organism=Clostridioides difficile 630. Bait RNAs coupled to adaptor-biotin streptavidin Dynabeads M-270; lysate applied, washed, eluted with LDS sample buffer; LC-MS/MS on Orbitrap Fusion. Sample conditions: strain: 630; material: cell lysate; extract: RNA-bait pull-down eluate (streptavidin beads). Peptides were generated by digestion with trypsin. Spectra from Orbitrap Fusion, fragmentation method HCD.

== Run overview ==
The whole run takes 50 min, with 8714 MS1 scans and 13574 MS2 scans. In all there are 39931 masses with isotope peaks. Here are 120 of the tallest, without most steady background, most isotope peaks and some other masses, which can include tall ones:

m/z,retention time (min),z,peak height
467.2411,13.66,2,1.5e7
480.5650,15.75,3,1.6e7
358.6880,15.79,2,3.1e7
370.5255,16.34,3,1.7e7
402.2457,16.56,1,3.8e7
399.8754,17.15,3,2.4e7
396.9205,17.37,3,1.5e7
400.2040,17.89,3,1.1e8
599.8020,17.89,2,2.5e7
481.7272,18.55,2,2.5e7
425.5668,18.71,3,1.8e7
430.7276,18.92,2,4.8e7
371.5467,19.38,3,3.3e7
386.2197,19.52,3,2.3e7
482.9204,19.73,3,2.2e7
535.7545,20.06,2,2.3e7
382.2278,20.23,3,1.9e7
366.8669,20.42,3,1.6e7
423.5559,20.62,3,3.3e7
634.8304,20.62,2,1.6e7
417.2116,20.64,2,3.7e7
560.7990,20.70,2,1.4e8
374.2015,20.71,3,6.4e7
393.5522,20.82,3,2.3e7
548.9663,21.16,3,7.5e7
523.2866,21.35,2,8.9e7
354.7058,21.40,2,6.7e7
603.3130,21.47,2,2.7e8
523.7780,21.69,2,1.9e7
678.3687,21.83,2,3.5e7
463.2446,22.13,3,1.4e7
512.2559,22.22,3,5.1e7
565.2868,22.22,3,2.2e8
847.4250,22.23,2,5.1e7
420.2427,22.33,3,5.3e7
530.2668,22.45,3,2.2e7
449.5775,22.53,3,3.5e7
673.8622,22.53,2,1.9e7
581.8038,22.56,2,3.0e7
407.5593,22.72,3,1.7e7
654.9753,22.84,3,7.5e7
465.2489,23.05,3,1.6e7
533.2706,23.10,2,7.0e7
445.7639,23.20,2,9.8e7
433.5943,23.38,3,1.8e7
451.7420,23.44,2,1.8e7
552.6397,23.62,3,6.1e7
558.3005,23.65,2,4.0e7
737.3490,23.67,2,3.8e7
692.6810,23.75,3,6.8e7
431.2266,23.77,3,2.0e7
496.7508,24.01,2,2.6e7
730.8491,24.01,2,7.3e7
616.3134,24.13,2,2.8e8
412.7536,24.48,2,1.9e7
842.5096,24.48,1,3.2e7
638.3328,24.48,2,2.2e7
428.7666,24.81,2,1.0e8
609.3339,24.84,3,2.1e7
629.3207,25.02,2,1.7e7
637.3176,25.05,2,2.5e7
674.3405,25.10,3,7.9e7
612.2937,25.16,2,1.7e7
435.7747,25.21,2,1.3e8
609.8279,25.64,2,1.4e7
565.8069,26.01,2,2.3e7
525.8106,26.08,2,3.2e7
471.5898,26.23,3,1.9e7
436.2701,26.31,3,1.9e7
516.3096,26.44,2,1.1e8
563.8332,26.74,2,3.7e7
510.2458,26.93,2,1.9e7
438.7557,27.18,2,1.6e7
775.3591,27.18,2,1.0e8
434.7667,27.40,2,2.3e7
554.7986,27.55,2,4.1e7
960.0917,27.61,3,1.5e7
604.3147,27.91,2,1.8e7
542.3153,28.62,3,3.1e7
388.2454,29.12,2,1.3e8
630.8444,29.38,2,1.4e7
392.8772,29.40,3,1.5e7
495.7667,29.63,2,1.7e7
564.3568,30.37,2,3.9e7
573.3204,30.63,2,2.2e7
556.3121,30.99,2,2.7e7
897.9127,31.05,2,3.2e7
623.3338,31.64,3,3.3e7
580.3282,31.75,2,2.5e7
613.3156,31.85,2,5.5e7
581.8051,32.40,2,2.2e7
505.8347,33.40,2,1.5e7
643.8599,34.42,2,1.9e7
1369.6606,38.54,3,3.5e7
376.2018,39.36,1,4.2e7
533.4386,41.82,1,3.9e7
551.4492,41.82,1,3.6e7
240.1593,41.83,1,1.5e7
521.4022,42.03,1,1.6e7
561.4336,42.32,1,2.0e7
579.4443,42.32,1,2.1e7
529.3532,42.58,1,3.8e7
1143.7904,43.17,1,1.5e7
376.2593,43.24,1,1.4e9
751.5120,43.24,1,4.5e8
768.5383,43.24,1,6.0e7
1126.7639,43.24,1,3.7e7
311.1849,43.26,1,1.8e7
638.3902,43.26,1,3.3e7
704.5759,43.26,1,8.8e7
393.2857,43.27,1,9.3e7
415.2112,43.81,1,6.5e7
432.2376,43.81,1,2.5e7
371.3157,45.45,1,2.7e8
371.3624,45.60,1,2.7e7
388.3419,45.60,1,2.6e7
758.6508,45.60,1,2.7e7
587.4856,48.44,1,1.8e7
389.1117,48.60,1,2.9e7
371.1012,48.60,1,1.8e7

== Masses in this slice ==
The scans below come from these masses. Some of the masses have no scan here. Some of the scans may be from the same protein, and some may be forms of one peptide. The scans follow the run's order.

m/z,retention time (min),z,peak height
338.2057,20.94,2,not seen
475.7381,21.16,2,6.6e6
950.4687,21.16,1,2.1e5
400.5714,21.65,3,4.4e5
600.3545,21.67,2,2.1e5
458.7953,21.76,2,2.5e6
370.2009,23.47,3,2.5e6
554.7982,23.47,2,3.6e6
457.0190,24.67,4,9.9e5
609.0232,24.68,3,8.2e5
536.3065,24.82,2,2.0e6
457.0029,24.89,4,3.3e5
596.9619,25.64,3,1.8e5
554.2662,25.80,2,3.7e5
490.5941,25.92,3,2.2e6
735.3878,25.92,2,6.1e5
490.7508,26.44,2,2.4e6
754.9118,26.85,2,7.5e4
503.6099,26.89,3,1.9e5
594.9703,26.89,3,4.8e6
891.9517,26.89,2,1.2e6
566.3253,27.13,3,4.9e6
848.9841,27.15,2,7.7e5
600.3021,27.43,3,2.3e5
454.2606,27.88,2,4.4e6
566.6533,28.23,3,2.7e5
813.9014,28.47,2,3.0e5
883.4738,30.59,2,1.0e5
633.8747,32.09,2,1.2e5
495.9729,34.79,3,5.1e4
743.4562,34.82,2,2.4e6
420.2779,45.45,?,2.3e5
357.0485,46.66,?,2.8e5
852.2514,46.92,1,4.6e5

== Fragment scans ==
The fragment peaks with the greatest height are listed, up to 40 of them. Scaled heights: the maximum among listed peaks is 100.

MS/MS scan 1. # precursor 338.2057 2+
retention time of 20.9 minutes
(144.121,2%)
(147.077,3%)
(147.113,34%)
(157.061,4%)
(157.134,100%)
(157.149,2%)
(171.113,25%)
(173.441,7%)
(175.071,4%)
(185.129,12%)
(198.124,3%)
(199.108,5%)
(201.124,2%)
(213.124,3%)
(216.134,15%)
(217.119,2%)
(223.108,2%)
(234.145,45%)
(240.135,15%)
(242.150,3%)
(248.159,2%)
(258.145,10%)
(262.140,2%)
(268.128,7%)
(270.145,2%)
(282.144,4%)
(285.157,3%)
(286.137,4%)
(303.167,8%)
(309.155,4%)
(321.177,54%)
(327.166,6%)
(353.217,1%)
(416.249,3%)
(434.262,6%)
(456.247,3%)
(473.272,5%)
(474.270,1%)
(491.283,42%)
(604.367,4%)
Proposed peptide: ALGLSSK
Chance of being right: 0.99
Alternative assignments: -
Source protein: Putative pyruvate, phosphate dikinase regulatory protein (CD630_24110, Q181Z6)
What each peak is: {"157.134": "a2+", "321.177": "y3+", "234.145": "y2+", "491.283": "y5+", "147.113": "y1+", "171.113": "LG internal", "216.134": "y2-H2O+", "240.135": "GLS-H2O internal", "185.129": "b2+", "258.145": "GLS internal", "303.167": "y3-H2O+", "434.262": "y4+", "473.272": "y5-H2O+", "604.367": "y6+", "157.061": "SS-H2O internal", "175.071": "SS internal", "147.077": "SS-CO internal", "416.249": "y4-H2O+", "242.150": "b3+", "217.119": "y2-NH3+", "201.124": "LS internal"}

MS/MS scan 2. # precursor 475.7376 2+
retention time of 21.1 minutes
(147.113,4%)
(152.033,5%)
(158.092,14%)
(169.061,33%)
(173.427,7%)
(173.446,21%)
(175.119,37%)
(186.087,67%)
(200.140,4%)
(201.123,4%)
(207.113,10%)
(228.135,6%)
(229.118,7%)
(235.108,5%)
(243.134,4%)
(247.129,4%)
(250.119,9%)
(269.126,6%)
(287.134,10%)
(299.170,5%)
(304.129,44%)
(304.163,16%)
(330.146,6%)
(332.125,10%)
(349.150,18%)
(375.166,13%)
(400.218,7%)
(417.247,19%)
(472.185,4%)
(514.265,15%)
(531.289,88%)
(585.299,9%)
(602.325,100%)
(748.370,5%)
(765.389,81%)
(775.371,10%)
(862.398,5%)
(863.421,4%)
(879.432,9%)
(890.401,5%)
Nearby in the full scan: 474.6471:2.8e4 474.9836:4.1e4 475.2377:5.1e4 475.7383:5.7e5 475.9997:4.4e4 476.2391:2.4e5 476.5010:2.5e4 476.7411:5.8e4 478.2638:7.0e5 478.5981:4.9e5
Proposed peptide: ANYANLER
Chance of being right: 0.99
Alternative assignments: -
Source protein: Putative pyruvate, phosphate dikinase regulatory protein (CD630_24110, Q181Z6)
What each peak is: {"602.325": "y5+", "531.289": "y4+", "765.389": "y6+", "186.087": "b2+", "175.119": "y1+", "169.061": "b2-NH3+", "417.247": "y3+", "349.150": "b3+", "304.163": "y2+", "514.265": "y4-NH3+", "158.092": "a2+", "287.134": "y2-NH3+", "332.125": "b3-NH3+", "207.113": "YA-CO internal", "879.432": "y7+", "585.299": "y5-NH3+", "400.218": "y3-NH3+", "228.135": "NL internal", "235.108": "YA internal", "862.398": "y7-NH3+", "299.170": "ANL internal", "748.370": "y6-NH3+", "243.134": "LE internal", "200.140": "NL-CO internal"}

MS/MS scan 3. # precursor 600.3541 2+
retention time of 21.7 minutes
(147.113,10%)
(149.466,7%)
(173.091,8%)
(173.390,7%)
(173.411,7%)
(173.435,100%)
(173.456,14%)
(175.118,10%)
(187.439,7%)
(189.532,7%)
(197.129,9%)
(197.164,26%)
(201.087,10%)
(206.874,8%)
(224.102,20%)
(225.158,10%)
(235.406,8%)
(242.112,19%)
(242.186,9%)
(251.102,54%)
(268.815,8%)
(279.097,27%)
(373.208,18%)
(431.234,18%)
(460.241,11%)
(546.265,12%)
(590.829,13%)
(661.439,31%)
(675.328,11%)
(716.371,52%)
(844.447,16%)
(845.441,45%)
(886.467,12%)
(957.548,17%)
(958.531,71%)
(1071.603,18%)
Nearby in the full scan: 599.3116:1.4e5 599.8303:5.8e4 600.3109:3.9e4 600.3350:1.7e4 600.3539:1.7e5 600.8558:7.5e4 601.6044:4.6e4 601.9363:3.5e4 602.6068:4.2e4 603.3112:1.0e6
Proposed peptide: KIIGLTNSPEK
Chance of being right: 0.99
Alternative assignments: -
Source protein: Putative pyruvate, phosphate dikinase regulatory protein (CD630_24110, Q181Z6)
What each peak is: {"845.441": "y8+", "1071.603": "y10+", "373.208": "y3+", "675.328": "y6+", "460.241": "y4+", "147.113": "y1+", "225.158": "b2-NH3+", "242.186": "b2+"}

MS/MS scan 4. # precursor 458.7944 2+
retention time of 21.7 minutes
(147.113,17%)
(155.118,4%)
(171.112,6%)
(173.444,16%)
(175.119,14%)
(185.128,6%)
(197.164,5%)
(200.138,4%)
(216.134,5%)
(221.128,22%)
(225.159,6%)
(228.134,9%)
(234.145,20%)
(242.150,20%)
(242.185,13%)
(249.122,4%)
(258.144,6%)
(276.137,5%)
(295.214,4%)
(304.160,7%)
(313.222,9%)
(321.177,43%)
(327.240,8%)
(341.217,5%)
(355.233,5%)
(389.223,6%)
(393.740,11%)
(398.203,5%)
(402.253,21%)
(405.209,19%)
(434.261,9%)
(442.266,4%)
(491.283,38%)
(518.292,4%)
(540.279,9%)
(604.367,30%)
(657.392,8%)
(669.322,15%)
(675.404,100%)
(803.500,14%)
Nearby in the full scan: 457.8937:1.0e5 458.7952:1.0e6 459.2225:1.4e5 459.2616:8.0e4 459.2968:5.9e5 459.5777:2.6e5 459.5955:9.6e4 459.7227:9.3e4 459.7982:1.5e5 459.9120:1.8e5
Against scan 1, this peptide measures about 241.18 Da heavier. The peaks in common include that scan's y1+, y2+, y3+, y4+, y5+ and y6+.
Proposed peptide: LKALGLSSK
Chance of being right: 0.99
Alternative assignments: -
Source protein: Putative pyruvate, phosphate dikinase regulatory protein (CD630_24110, Q181Z6)
What each peak is: {"675.404": "y7+", "321.177": "y3+", "491.283": "y5+", "604.367": "y6+", "402.253": "y8++", "242.150": "ALG internal", "234.145": "y2+", "147.113": "y1+", "803.500": "y8+", "242.185": "b2+", "393.740": "y8-NH3++", "434.261": "y4+", "313.222": "b3+", "657.392": "y7-H2O+", "258.144": "GLS internal", "171.112": "LG internal", "225.159": "b2-NH3+", "185.128": "AL internal", "216.134": "y2-H2O+", "355.233": "ALGL internal", "295.214": "b3-H2O+", "200.138": "KA internal"}

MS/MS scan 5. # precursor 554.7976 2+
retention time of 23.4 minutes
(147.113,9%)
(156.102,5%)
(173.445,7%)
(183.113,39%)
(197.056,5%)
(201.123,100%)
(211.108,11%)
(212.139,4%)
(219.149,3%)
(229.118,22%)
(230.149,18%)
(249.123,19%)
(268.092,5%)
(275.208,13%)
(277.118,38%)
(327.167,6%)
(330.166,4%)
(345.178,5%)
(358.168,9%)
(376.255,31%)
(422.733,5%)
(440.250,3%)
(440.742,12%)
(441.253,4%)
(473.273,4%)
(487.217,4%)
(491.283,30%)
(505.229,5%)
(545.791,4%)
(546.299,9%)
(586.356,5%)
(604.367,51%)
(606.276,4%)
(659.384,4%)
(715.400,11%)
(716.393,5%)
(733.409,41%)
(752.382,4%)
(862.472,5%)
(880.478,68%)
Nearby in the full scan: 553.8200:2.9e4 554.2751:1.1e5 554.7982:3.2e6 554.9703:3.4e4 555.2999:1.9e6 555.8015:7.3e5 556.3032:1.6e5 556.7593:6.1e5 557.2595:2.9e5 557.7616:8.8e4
Proposed peptide: EVFEIDTKK
Chance of being right: 0.99
Alternative assignments: -
Source protein: Putative pyruvate, phosphate dikinase regulatory protein (CD630_24110, Q181Z6)
What each peak is: {"201.123": "a2+", "880.478": "y7+", "604.367": "y5+", "733.409": "y6+", "277.118": "FE internal", "376.255": "y3+", "491.283": "y4+", "229.118": "b2+", "249.123": "FE-CO internal", "230.149": "TK internal", "275.208": "y2+", "440.742": "y7++", "715.400": "y6-H2O+", "211.108": "b2-H2O+", "147.113": "y1+", "327.167": "DTK-H2O internal", "345.178": "DTK internal", "862.472": "y7-H2O+", "505.229": "b4+", "586.356": "y5-H2O+", "212.139": "TK-H2O internal", "487.217": "b4-H2O+", "330.166": "IDT internal", "473.273": "y4-H2O+", "545.791": "p-H2O++"}

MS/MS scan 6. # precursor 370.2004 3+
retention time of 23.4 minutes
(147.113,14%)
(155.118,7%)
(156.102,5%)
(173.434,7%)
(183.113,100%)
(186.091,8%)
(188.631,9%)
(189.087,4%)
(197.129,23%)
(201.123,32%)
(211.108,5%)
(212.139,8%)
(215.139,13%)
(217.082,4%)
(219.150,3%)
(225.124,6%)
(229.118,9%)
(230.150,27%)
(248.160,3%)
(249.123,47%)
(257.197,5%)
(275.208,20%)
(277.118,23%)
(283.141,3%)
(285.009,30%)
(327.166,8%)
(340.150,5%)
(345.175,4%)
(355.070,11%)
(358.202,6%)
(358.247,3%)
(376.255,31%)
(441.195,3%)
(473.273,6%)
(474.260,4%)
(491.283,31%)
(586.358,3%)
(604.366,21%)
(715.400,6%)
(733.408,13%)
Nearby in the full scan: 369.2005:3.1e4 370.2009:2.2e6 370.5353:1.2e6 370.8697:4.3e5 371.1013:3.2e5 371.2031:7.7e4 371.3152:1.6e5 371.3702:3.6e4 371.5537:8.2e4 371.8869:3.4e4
The same neutral mass as scan 5, in a different charge state and at about the same time. Shared peaks include scan 5's b2+, y1+, y2+, y3+, y4+, y5+ and y6+.
Proposed peptide: EVFEIDTKK
Chance of being right: 0.99
Alternative assignments: -
Source protein: Putative pyruvate, phosphate dikinase regulatory protein (CD630_24110, Q181Z6)
What each peak is: {"201.123": "a2+", "376.255": "y3+", "491.283": "y4+", "604.366": "y5+", "275.208": "y2+", "147.113": "y1+", "733.408": "y6+", "229.118": "b2+", "188.631": "y3++", "327.166": "DTK-H2O internal", "473.273": "y4-H2O+", "358.202": "y6-H2O++", "715.400": "y6-H2O+", "211.108": "b2-H2O+", "257.197": "y2-H2O+", "474.260": "y4-NH3+", "345.175": "DTK internal", "586.358": "y5-H2O+", "358.247": "y3-H2O+"}

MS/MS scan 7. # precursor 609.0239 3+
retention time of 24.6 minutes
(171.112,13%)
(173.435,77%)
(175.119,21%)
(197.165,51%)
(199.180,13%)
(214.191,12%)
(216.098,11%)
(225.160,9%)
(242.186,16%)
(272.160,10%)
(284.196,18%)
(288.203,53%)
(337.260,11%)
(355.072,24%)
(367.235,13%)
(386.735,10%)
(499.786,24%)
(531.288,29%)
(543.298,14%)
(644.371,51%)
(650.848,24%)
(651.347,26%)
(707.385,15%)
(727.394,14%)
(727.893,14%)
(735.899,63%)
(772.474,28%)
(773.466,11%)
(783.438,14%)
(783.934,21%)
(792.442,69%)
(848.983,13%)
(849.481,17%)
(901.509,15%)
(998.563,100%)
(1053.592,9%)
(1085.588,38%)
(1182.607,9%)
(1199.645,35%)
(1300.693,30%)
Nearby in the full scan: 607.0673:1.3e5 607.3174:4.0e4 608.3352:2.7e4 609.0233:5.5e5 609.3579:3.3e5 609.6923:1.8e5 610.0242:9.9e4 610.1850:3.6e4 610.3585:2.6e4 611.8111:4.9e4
Against scan 3, this peptide measures about 625.36 Da heavier. Shared peaks include scan 3's b2+. Moved by the same mass: that scan's y1+ to 772.474 (y6+ here), y3+ to 998.563 (y8+ here), y4+ to 1085.588 (y9+ here), y6+ to 1300.693 (y11+ here).
Proposed peptide: KIIGLTNSPEKLNEIR
Chance of being right: 0.99
Alternative assignments: -
Source protein: Putative pyruvate, phosphate dikinase regulatory protein (CD630_24110, Q181Z6)
What each peak is: {"998.563": "y8+", "792.442": "y14++", "735.899": "y13++", "288.203": "y2+", "644.371": "y5+", "1085.588": "y9+", "1199.645": "y10+", "1300.693": "y11+", "531.288": "y4+", "772.474": "y6+", "651.347": "y11++ isotope", "499.786": "y8++", "650.848": "y11++", "175.119": "y1+", "783.934": "y14-NH3++", "284.196": "IIG internal", "849.481": "y15++ isotope", "242.186": "b2+", "707.385": "y12++", "901.509": "y7+", "783.438": "y14-H2O++", "727.893": "y13-NH3++ isotope", "727.394": "y13-NH3++", "543.298": "y9++", "848.983": "y15++", "171.112": "IG internal", "214.191": "a2+", "216.098": "TN internal", "337.260": "b3-H2O+", "272.160": "GLT internal", "386.735": "y6++", "225.160": "b2-NH3+", "1182.607": "y10-NH3+", "1053.592": "b10+"}

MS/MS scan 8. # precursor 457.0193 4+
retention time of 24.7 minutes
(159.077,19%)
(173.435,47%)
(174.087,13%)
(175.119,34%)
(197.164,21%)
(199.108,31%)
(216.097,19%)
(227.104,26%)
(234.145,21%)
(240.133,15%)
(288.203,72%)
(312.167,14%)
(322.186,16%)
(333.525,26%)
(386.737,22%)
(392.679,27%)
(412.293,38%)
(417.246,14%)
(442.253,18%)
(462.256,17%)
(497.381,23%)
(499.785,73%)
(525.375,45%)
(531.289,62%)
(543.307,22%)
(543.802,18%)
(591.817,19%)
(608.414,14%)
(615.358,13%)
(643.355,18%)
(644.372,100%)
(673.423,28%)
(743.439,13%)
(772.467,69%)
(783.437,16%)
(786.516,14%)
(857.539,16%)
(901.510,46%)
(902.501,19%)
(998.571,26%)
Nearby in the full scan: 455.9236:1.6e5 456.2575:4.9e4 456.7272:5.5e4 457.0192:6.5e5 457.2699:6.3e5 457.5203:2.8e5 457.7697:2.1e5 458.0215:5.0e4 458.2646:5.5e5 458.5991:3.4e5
The same neutral mass as scan 7, in a different charge state and at about the same time. Shared peaks include scan 7's y2+, y4+, y5+, y6+, y6++, y7+, y8+ and y8++.
Proposed peptide: KIIGLTNSPEKLNEIR
Chance of being right: 0.99
Alternative assignments: -
Source protein: Putative pyruvate, phosphate dikinase regulatory protein (CD630_24110, Q181Z6)
What each peak is: {"644.372": "y5+", "499.785": "y8++", "288.203": "y2+", "772.467": "y6+", "531.289": "y4+", "901.510": "y7+", "525.375": "b5+", "412.293": "b4+", "175.119": "y1+", "199.108": "PE-CO internal", "227.104": "PE internal", "998.571": "y8+", "333.525": "y8+++", "497.381": "a5+", "386.737": "y6++", "216.097": "TN internal", "442.253": "y7-H2O++", "783.437": "y14-H2O++", "417.246": "y3+", "608.414": "b6-H2O+"}

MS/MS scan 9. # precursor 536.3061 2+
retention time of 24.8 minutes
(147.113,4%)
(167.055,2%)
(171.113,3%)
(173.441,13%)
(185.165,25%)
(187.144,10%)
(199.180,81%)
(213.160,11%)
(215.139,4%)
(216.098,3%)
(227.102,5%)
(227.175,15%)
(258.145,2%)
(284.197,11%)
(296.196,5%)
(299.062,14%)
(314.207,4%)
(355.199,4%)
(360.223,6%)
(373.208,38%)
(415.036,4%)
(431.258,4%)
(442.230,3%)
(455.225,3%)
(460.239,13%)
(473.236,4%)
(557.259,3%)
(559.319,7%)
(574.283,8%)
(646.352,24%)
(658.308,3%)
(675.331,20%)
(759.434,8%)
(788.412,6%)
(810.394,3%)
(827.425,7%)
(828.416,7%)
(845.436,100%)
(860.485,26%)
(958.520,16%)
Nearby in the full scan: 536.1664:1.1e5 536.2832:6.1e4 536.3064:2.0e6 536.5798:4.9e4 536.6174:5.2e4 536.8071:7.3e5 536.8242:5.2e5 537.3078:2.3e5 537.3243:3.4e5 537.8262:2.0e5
Against scan 3, this peptide measures about 128.10 Da lighter. Recurring here: that scan's y1+, y3+, y4+, y6+ and y8+.
Proposed peptide: IIGLTNSPEK
Chance of being right: 0.99
Alternative assignments: -
Source protein: Putative pyruvate, phosphate dikinase regulatory protein (CD630_24110, Q181Z6)
What each peak is: {"845.436": "y8+", "199.180": "a2+", "373.208": "y3+", "675.331": "y6+", "958.520": "y9+", "227.175": "b2+", "460.239": "y4+", "284.197": "b3+", "187.144": "LT-CO internal", "574.283": "y5+", "827.425": "y8-H2O+", "828.416": "y8-NH3+", "788.412": "y7+", "227.102": "PE internal", "355.199": "y3-H2O+", "215.139": "LT internal", "147.113": "y1+", "171.113": "IG internal", "216.098": "TN internal", "442.230": "y4-H2O+", "557.259": "y5-NH3+", "658.308": "y6-NH3+", "258.145": "y2-H2O+"}

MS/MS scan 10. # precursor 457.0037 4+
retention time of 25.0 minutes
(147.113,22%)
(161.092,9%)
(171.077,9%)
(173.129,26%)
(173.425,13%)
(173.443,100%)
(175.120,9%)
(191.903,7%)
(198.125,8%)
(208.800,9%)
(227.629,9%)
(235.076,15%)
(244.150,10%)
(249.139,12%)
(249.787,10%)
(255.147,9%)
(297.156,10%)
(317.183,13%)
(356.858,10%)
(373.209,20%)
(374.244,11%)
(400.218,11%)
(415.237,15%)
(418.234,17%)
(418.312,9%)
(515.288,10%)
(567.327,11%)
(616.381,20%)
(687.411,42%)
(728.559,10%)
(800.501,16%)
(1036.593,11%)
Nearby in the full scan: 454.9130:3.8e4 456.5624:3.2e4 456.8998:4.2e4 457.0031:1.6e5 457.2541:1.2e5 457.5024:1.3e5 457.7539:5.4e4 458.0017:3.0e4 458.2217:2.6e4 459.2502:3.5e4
Proposed peptide: TSKTPLSM(+15.99)YLANKNIK
Chance of being right: 0.99
Alternative assignments: -
Source protein: Putative pyruvate, phosphate dikinase regulatory protein (CD630_24110, Q181Z6)
What each peak is: {"687.411": "y6+", "147.113": "y1+", "616.381": "y5+", "418.234": "b4+", "800.501": "y7+", "317.183": "b3+", "249.139": "b5-H2O++", "374.244": "y3+", "400.218": "b4-H2O+", "515.288": "b5+", "171.077": "b2-H2O+", "161.092": "a2+"}

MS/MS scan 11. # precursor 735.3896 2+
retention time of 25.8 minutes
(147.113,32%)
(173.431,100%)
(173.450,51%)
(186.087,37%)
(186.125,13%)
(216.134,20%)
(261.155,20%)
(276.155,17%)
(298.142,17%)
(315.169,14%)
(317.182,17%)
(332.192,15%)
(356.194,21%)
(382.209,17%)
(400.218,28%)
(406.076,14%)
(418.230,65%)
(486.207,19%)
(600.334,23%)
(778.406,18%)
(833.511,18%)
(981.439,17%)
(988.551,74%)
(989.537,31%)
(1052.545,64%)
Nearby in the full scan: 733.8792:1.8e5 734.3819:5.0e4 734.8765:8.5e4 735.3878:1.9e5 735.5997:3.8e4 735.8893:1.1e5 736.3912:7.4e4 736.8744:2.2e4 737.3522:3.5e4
Relative to scan 10, this peptide measures about 355.22 Da lighter. The peaks in common include scan 10's b3+, b4+ and y1+. Moved by the same mass: scan 10's y5+ to 261.155 (y2+ here), y6+ to 332.192 (y3+ here).
Proposed peptide: TSKTPLSM(+15.99)YLANK
Chance of being right: 0.90
Alternative assignments: -
Source protein: Putative pyruvate, phosphate dikinase regulatory protein (CD630_24110, Q181Z6)
What each peak is: {"988.551": "y9-CH4SO+", "418.230": "b4+", "1052.545": "y9+", "147.113": "y1+", "400.218": "b4-H2O+", "261.155": "y2+", "778.406": "y7-CH4SO+", "317.182": "b3+", "332.192": "y3+", "315.169": "y3-NH3+"}

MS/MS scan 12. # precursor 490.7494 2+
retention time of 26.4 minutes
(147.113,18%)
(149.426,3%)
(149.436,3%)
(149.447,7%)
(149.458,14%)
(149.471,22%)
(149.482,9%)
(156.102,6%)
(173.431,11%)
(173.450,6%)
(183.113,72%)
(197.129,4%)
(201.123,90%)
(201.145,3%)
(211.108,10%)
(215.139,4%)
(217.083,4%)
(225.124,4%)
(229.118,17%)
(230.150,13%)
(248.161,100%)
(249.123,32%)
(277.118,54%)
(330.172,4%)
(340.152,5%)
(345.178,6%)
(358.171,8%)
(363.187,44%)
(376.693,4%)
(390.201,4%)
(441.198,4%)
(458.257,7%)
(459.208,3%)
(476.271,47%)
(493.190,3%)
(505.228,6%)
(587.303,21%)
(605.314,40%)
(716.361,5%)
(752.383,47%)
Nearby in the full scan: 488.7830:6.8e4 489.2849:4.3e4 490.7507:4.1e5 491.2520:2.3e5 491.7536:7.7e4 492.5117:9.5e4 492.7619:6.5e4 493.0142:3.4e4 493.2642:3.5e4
Compared with scan 6, the neutral mass is about 128.10 Da lighter. The peaks in common include that scan's b2+ and y1+. Shifted by that mass: scan 6's y3+ to 248.161 (y2+ here), y4+ to 363.187 (y3+ here), y5+ to 476.271 (y4+ here), y6+ to 605.314 (y5+ here).
Proposed peptide: EVFEIDTK
Chance of being right: 0.99
Alternative assignments: -
Source protein: Putative pyruvate, phosphate dikinase regulatory protein (CD630_24110, Q181Z6)
What each peak is: {"248.161": "y2+", "201.123": "a2+", "277.118": "FE internal", "752.383": "y6+", "476.271": "y4+", "363.187": "y3+", "605.314": "y5+", "249.123": "FE-CO internal", "587.303": "y5-H2O+", "147.113": "y1+", "229.118": "b2+", "230.150": "y2-H2O+", "211.108": "b2-H2O+", "458.257": "y4-H2O+", "505.228": "b4+", "345.178": "y3-H2O+", "217.083": "DT internal", "390.201": "FEI internal", "376.693": "y6++", "459.208": "EIDT internal"}

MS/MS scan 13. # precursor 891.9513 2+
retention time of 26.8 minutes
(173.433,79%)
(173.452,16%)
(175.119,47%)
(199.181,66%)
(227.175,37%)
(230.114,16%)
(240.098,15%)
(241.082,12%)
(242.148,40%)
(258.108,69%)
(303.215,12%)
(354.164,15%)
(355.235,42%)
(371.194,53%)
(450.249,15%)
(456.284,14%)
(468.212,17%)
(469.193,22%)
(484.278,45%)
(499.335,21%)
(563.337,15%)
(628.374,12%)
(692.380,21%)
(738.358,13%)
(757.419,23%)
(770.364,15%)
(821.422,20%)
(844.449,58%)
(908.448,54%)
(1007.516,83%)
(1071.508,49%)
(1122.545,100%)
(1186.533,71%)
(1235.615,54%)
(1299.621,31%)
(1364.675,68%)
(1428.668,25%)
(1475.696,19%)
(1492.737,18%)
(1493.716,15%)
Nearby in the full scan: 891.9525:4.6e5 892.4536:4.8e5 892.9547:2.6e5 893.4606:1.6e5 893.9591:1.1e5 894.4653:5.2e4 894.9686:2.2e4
Proposed peptide: ILQELDYSEEIM(+15.99)KR
Chance of being right: 0.99
Alternative assignments: -
Source protein: Putative pyruvate, phosphate dikinase regulatory protein (CD630_24110, Q181Z6)
What each peak is: {"1122.545": "y9-CH4SO+", "1007.516": "y8-CH4SO+", "1186.533": "y9+", "1364.675": "y11-CH4SO+", "199.181": "a2+", "844.449": "y7-CH4SO+", "908.448": "y7+", "371.194": "LQE internal", "1071.508": "y8+", "175.119": "y1+", "484.278": "b4+", "355.235": "b3+", "227.175": "b2+", "1299.621": "y10+", "1428.668": "y11+", "757.419": "y6-CH4SO+", "692.380": "y5+", "499.335": "y4-CH4SO+", "821.422": "y6+", "1492.737": "y12-CH4SO+", "450.249": "y3+", "770.364": "y12-NH3++", "563.337": "y4+", "456.284": "a4+", "628.374": "y5-CH4SO+", "303.215": "y2+"}

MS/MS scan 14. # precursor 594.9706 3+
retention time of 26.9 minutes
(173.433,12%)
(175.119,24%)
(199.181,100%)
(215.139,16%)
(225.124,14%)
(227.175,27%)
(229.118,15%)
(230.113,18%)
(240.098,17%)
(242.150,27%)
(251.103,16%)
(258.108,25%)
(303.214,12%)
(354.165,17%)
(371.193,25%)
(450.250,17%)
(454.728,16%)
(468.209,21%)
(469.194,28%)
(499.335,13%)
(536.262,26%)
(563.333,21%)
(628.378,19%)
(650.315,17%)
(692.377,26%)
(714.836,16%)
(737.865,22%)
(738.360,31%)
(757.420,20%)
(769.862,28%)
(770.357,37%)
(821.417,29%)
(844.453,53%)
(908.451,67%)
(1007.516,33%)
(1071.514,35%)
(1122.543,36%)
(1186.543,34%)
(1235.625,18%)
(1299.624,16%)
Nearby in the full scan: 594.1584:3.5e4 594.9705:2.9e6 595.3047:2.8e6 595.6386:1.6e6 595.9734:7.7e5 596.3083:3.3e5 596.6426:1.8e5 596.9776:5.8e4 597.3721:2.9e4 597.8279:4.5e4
Same neutral mass as scan 13, at another charge and at about the same time. Shared peaks include scan 13's y3+, y4+, y5+, y6+, y7+, y8+, y9+ and y10+.
Proposed peptide: ILQELDYSEEIM(+15.99)KR
Chance of being right: 0.99
Alternative assignments: -
Source protein: Putative pyruvate, phosphate dikinase regulatory protein (CD630_24110, Q181Z6)
What each peak is: {"199.181": "a2+", "908.451": "y7+", "844.453": "y7-CH4SO+", "770.357": "y12-NH3++", "1122.543": "y9-CH4SO+", "1071.514": "y8+", "1186.543": "y9+", "1007.516": "y8-CH4SO+", "821.417": "y6+", "769.862": "y12-H2O++", "242.150": "LQ internal", "227.175": "b2+", "692.377": "y5+", "536.262": "y8++", "258.108": "QE internal", "371.193": "LQE internal", "175.119": "y1+", "563.333": "y4+", "757.420": "y6-CH4SO+", "628.378": "y5-CH4SO+", "1235.625": "y10-CH4SO+", "230.113": "QE-CO internal", "650.315": "y10++", "450.250": "y3+", "240.098": "QE-H2O internal", "251.103": "YS internal", "714.836": "y11++", "454.728": "y7++", "1299.624": "y10+", "229.118": "LD internal", "499.335": "y4-CH4SO+", "303.214": "y2+"}

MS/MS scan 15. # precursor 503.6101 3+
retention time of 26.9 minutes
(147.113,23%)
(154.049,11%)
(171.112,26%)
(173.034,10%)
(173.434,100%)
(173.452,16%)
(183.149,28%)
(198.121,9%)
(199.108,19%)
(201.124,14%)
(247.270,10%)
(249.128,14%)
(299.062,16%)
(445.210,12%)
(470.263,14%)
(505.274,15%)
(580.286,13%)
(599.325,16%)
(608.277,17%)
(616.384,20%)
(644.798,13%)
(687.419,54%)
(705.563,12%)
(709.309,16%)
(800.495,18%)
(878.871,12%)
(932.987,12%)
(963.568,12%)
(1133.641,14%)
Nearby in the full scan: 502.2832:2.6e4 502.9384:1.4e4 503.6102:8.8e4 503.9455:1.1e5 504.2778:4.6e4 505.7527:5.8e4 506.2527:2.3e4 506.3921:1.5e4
Against scan 10, the neutral mass is about 316.18 Da lighter. The peaks in common include scan 10's y1+, y5+, y6+ and y7+. Shifted by that mass: scan 10's b5+ to 199.108 (b2+ here).
Proposed peptide: TPLSM(+15.99)YLANKNIK
Chance of being right: 0.99
Alternative assignments: -
Source protein: Putative pyruvate, phosphate dikinase regulatory protein (CD630_24110, Q181Z6)
What each peak is: {"687.419": "y6+", "171.112": "a2+", "147.113": "y1+", "616.384": "y5+", "199.108": "b2+", "800.495": "y7+", "608.277": "PLSM(+15.99)Y internal", "709.309": "b6+", "599.325": "y10++", "1133.641": "y10-CH4SO+", "963.568": "y8+"}

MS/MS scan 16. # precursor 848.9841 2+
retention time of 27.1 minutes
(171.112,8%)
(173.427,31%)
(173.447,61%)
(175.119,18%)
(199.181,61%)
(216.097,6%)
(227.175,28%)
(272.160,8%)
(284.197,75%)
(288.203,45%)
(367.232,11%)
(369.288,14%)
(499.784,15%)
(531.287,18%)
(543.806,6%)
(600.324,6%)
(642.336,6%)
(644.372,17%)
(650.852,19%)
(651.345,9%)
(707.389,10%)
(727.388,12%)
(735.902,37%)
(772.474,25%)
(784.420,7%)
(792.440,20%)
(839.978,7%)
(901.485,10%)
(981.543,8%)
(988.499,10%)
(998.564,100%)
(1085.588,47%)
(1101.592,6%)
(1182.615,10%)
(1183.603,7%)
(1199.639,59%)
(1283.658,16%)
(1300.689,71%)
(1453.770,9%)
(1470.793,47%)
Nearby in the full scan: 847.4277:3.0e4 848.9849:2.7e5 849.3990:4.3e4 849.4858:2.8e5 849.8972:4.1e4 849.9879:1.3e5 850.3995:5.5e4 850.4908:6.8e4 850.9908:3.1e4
Relative to scan 8, the neutral mass is about 128.09 Da lighter. The peaks in common include scan 8's y1+, y2+, y4+, y5+, y6+, y8+ and y8++. Moved by the same mass: scan 8's b4+ to 284.197 (b3+ here).
Proposed peptide: IIGLTNSPEKLNEIR
Chance of being right: 0.99
Alternative assignments: -
Source protein: Putative pyruvate, phosphate dikinase regulatory protein (CD630_24110, Q181Z6)
What each peak is: {"998.564": "y8+", "284.197": "b3+", "1300.689": "y11+", "199.181": "a2+", "1199.639": "y10+", "1470.793": "y13+", "1085.588": "y9+", "288.203": "y2+", "735.902": "y13++", "227.175": "b2+", "772.474": "y6+", "792.440": "y14++", "650.852": "y11++", "175.119": "y1+", "531.287": "y4+", "644.372": "y5+", "1283.658": "y11-NH3+", "499.784": "y8++", "727.388": "y13-NH3++", "707.389": "y12++", "1182.615": "y10-NH3+", "1453.770": "y13-NH3+", "171.112": "IG internal", "981.543": "y8-NH3+", "272.160": "GLT internal", "839.978": "p-H2O++", "216.097": "TN internal", "642.336": "y11-NH3++", "600.324": "y10++"}

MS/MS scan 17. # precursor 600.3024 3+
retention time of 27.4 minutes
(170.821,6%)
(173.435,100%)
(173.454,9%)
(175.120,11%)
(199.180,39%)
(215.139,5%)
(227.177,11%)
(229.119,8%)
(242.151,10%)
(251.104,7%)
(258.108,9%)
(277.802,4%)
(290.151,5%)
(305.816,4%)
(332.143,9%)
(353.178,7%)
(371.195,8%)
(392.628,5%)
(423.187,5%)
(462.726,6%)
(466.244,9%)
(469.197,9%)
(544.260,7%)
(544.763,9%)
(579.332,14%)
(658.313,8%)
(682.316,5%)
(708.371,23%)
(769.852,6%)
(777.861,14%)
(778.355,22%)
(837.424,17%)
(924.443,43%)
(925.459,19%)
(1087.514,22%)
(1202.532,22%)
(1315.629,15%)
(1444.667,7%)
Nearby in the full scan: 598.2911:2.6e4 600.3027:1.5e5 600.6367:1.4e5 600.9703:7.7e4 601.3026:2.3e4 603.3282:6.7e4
Relative to scan 14, the neutral mass is about 16.00 Da heavier. Recurring here: that scan's b2+ and y1+. Shifted by that mass: scan 14's y3+ to 466.244, y4+ to 579.332, y5+ to 708.371, y6+ to 837.424, y7+ to 924.443.
Proposed peptide: ILQELDYSEEIM(+31.99)KR
Chance of being right: 0.90
Alternative assignments: -
Source protein: Putative pyruvate, phosphate dikinase regulatory protein (CD630_24110, Q181Z6)
What each peak is: {"924.443": "y7+", "199.180": "a2+", "708.371": "y5+", "1202.532": "y9+", "778.355": "y12-NH3++", "1087.514": "y8+", "837.424": "y6+", "1315.629": "y10+", "579.332": "y4+", "777.861": "y12-H2O++", "227.177": "b2+", "175.120": "y1+", "242.151": "LQ internal", "466.244": "y3+", "258.108": "QE internal", "371.195": "LQE internal", "229.119": "LD internal", "658.313": "y10++", "1444.667": "y11+", "544.260": "y8++", "251.104": "YS internal", "462.726": "y7++"}

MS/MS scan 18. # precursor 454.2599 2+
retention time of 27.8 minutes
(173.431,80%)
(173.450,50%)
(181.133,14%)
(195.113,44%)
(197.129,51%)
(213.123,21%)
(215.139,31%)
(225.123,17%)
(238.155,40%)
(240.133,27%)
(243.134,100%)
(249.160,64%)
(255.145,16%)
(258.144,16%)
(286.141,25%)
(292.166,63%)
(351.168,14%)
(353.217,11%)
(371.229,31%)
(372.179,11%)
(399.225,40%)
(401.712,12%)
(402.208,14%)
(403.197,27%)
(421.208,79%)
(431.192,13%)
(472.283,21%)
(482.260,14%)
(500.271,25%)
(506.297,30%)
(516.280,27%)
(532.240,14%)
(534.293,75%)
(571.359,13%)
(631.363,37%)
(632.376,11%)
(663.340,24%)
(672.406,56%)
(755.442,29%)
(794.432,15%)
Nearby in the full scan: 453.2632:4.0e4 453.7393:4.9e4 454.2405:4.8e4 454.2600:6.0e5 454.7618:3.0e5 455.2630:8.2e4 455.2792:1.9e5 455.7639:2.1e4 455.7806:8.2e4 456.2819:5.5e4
Proposed peptide: IYKEIEI
Chance of being right: 0.80
Alternative assignments: -
Source protein: Putative pyruvate, phosphate dikinase regulatory protein (CD630_24110, Q181Z6), if the peptide is right
What each peak is: {"243.134": "y2-H2O+", "421.208": "YKE internal", "534.293": "b4+", "249.160": "a2+", "631.363": "y5+", "371.229": "KEI internal", "506.297": "a4+", "516.280": "b4-H2O+", "403.197": "YKE-H2O internal", "500.271": "KEIE internal", "794.432": "y6+", "353.217": "KEI-H2O internal", "372.179": "EIE internal"}

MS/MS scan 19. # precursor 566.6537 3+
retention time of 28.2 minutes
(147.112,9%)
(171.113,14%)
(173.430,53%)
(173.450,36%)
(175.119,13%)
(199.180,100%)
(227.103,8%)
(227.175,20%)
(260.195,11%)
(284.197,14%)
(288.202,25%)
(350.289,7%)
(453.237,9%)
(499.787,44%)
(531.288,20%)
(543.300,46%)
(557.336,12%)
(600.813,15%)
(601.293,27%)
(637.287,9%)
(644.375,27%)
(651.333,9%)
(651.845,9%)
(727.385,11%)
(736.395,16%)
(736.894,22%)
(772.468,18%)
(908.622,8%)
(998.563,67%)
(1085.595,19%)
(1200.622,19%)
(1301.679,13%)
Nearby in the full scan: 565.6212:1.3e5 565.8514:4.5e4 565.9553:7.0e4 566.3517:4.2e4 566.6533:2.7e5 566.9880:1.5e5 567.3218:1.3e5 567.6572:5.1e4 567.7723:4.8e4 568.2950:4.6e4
Against scan 16, the neutral mass is about 0.99 Da heavier. Recurring here: scan 16's y1+, y2+, y4+, y5+, y6+, y8+, y8++ and y9+. Shifted by that mass, divided by the ion's charge: that scan's y10+ to 1200.622, y10++ to 600.813, y11+ to 1301.679, y11++ to 651.333, y13++ to 736.395.
Proposed peptide: IIGLTN(+0.98)SPEKLNEIR
Chance of being right: 0.99
Alternative assignments: -
Source protein: Putative pyruvate, phosphate dikinase regulatory protein (CD630_24110, Q181Z6)
What each peak is: {"199.180": "a2+", "998.563": "y8+", "543.300": "y9++", "499.787": "y8++", "644.375": "y5+", "288.202": "y2+", "736.894": "y13++ isotope", "227.175": "b2+", "531.288": "y4+", "1085.595": "y9+", "1200.622": "y10+", "772.468": "y6+", "736.395": "y13++", "600.813": "y10++", "284.197": "b3+", "171.113": "IG internal", "1301.679": "y11+", "175.119": "y1+", "727.385": "y13-H2O++", "651.333": "y11++", "227.103": "PE internal"}

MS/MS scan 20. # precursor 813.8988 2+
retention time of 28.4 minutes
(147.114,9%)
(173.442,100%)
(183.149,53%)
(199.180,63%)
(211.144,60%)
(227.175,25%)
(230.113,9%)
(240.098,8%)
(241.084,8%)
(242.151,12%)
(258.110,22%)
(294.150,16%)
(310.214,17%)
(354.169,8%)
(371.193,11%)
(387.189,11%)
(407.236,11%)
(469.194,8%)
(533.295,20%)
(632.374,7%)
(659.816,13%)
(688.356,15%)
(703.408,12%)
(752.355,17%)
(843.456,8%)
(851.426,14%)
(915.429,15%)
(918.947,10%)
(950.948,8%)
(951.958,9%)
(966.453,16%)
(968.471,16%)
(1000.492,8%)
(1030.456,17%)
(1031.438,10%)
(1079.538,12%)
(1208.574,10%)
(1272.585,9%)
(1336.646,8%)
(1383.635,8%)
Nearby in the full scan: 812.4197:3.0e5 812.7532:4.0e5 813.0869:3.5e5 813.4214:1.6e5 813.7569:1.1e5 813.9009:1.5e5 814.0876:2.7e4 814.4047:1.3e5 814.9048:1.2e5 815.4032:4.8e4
Against scan 13, this peptide measures about 156.10 Da lighter. The peaks in common include scan 13's b2+. Shifted by that mass: scan 13's y2+ to 147.114 (y1+ here), y3+ to 294.150 (y2+ here), y4+ to 407.236 (y3+ here), y7+ to 752.355 (y6+ here), y11+ to 1272.585 (y10+ here).
Proposed peptide: ILQELDYSEEIM(+15.99)K
Chance of being right: 0.99
Alternative assignments: -
Source protein: Putative pyruvate, phosphate dikinase regulatory protein (CD630_24110, Q181Z6)
What each peak is: {"199.180": "a2+", "227.175": "b2+", "752.355": "y6+", "1030.456": "y8+", "294.150": "y2+", "966.453": "y8-CH4SO+", "915.429": "y7+", "688.356": "y6-CH4SO+", "851.426": "y7-CH4SO+", "1079.538": "y9-CH4SO+", "407.236": "y3+", "371.193": "LQE internal", "1208.574": "y10-CH4SO+", "1272.585": "y10+", "147.114": "y1+", "1383.635": "y11-NH3+"}

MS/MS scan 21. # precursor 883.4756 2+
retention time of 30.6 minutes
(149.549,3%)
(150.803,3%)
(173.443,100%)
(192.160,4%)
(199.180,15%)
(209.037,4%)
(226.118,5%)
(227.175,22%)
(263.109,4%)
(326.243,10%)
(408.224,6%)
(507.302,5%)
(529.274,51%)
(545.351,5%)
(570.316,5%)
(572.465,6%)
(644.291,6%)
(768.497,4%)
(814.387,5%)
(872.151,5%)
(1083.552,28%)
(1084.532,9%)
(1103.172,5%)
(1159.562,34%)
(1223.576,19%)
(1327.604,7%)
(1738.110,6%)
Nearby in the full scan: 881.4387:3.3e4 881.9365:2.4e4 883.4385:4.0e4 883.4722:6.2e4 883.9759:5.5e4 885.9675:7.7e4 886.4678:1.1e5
Proposed peptide: IIVLDEPTAGLDPQER
Chance of being right: 0.90
Alternative assignments: -
Source protein: ABC-type transport system, multidrug-family ATP-binding protein (CD630_16690, Q186M6)
What each peak is: {"529.274": "y4+", "1083.552": "y10+", "227.175": "b2+", "199.180": "a2+", "326.243": "b3+", "1327.604": "y12+", "644.291": "y5+"}

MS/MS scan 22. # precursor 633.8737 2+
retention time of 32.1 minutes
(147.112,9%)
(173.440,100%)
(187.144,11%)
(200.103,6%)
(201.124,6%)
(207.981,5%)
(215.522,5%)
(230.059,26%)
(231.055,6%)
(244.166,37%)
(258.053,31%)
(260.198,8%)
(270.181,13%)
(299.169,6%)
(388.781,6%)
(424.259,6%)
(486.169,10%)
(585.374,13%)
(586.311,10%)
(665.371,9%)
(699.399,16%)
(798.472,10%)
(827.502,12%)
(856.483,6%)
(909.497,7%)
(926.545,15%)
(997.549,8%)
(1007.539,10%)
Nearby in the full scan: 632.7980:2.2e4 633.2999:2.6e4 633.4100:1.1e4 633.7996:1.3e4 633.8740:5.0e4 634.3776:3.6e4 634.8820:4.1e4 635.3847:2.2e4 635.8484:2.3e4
Proposed peptide: VGIAQVLLNDPK
Chance of being right: 0.99
Alternative assignments: -
Source protein: ABC-type transport system, multidrug-family ATP-binding protein (CD630_16690, Q186M6)
What each peak is: {"244.166": "y2+", "699.399": "y6+", "926.545": "y8+", "270.181": "b3+", "586.311": "y5+", "798.472": "y7+", "147.112": "y1+", "997.549": "y9+", "909.497": "y8-NH3+", "299.169": "AQV internal"}

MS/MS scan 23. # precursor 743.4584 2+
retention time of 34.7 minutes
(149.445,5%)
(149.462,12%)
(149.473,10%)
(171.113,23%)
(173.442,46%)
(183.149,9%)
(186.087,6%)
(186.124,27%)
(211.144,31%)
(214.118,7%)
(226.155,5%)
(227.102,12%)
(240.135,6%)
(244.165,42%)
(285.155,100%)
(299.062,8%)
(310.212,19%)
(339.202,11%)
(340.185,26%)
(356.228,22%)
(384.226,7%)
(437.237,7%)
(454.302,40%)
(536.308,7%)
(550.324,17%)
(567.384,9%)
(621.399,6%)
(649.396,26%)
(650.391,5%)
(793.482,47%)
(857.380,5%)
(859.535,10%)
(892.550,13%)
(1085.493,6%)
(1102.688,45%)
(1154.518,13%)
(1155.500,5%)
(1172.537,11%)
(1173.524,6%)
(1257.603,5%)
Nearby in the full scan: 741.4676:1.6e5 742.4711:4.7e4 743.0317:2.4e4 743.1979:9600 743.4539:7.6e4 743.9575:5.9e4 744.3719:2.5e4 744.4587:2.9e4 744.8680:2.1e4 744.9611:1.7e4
Proposed peptide: VANVPLVPEIPIPK
Chance of being right: 0.99
Alternative assignments: -
Source protein: Putative pyruvate, phosphate dikinase regulatory protein (CD630_24110, Q181Z6)
What each peak is: {"285.155": "b3+", "793.482": "y7+", "1102.688": "y10+", "244.165": "y2+", "454.302": "y4+", "211.144": "PL internal", "186.124": "NV-CO internal", "340.185": "PEI internal", "649.396": "y12-H2O++", "171.113": "b2+", "356.228": "a4+", "310.212": "VPL internal", "550.324": "PEIPI internal", "892.550": "y8+", "227.102": "PE internal", "567.384": "y5+", "183.149": "PL-CO internal", "536.308": "PLVPE internal", "214.118": "NV internal", "437.237": "PEIP internal", "384.226": "b4+", "186.087": "AN internal", "226.155": "y2-H2O+"}

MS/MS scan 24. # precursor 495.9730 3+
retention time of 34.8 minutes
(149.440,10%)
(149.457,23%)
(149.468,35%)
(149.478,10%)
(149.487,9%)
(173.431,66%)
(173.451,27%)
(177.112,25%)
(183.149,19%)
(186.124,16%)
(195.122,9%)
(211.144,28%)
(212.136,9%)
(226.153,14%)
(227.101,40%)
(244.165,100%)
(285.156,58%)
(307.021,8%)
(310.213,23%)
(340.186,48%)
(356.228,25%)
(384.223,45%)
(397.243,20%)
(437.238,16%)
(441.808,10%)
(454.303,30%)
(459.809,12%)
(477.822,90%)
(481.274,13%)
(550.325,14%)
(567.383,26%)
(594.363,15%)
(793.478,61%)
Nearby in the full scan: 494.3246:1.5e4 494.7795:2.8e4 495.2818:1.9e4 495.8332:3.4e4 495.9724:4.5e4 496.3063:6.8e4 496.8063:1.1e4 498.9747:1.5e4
The same neutral mass as scan 23, at another charge and at about the same time. Recurring here: scan 23's b3+, b4+, y2+, y4+, y5+ and y7+.
Proposed peptide: VANVPLVPEIPIPK
Chance of being right: 0.99
Alternative assignments: -
Source protein: Putative pyruvate, phosphate dikinase regulatory protein (CD630_24110, Q181Z6)
What each peak is: {"244.165": "y2+", "793.478": "y7+", "285.156": "b3+", "340.186": "PEI internal", "384.223": "b4+", "454.303": "y4+", "567.383": "y5+", "356.228": "a4+", "310.213": "VPL internal", "397.243": "y7++", "437.238": "PEIP internal", "594.363": "b6+", "226.153": "y2-H2O+", "550.325": "PEIPI internal", "481.274": "b5+"}

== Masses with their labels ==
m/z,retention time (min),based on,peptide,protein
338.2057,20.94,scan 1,ALGLSSK,CD630_24110
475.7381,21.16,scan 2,ANYANLER,CD630_24110
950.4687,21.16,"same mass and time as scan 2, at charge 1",ANYANLER,CD630_24110
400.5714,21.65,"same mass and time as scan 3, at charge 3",KIIGLTNSPEK,CD630_24110
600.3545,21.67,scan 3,KIIGLTNSPEK,CD630_24110
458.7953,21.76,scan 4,LKALGLSSK,CD630_24110
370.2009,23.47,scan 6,EVFEIDTKK,CD630_24110
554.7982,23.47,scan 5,EVFEIDTKK,CD630_24110
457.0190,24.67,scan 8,KIIGLTNSPEKLNEIR,CD630_24110
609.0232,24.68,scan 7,KIIGLTNSPEKLNEIR,CD630_24110
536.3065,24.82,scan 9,IIGLTNSPEK,CD630_24110
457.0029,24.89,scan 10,TSKTPLSM(+15.99)YLANKNIK,CD630_24110
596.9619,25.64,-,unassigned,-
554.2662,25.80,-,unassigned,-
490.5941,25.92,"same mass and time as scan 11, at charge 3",TSKTPLSM(+15.99)YLANK,CD630_24110
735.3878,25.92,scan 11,TSKTPLSM(+15.99)YLANK,CD630_24110
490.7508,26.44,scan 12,EVFEIDTK,CD630_24110
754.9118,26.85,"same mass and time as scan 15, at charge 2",TPLSM(+15.99)YLANKNIK,CD630_24110
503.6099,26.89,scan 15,TPLSM(+15.99)YLANKNIK,CD630_24110
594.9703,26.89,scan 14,ILQELDYSEEIM(+15.99)KR,CD630_24110
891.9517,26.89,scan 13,ILQELDYSEEIM(+15.99)KR,CD630_24110
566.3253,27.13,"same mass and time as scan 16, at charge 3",IIGLTNSPEKLNEIR,CD630_24110
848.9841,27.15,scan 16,IIGLTNSPEKLNEIR,CD630_24110
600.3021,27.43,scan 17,ILQELDYSEEIM(+31.99)KR,CD630_24110
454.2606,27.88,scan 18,IYKEIEI (uncertain),"CD630_24110, if the peptide is right"
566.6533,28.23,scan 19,IIGLTN(+0.98)SPEKLNEIR,CD630_24110
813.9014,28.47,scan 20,ILQELDYSEEIM(+15.99)K,CD630_24110
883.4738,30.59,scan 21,IIVLDEPTAGLDPQER,"ABC-type transport system, multidrug-family ATP-binding protein (Q186M6)"
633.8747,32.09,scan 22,VGIAQVLLNDPK,"ABC-type transport system, multidrug-family ATP-binding protein (Q186M6)"
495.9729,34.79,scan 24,VANVPLVPEIPIPK,CD630_24110
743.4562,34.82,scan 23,VANVPLVPEIPIPK,CD630_24110
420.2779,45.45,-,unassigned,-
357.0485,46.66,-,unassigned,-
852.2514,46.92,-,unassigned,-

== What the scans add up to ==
- Scans 1, 2, 3, 4, 5, 6, 7, 8, 9, 10, 11, 12, 13, 14, 15, 16, 17, 19, 20, 23 and 24: 15 peptides of Putative pyruvate, phosphate dikinase regulatory protein (CD630_24110, Q181Z6). These scans cover residues 156-209 and 213-243 of its 280 residues. Scan 18 may belong here too.
- Scans 21 and 22: 2 peptides of ABC-type transport system, multidrug-family ATP-binding protein (CD630_16690, Q186M6). These scans cover residues 142-169 of its 295 residues.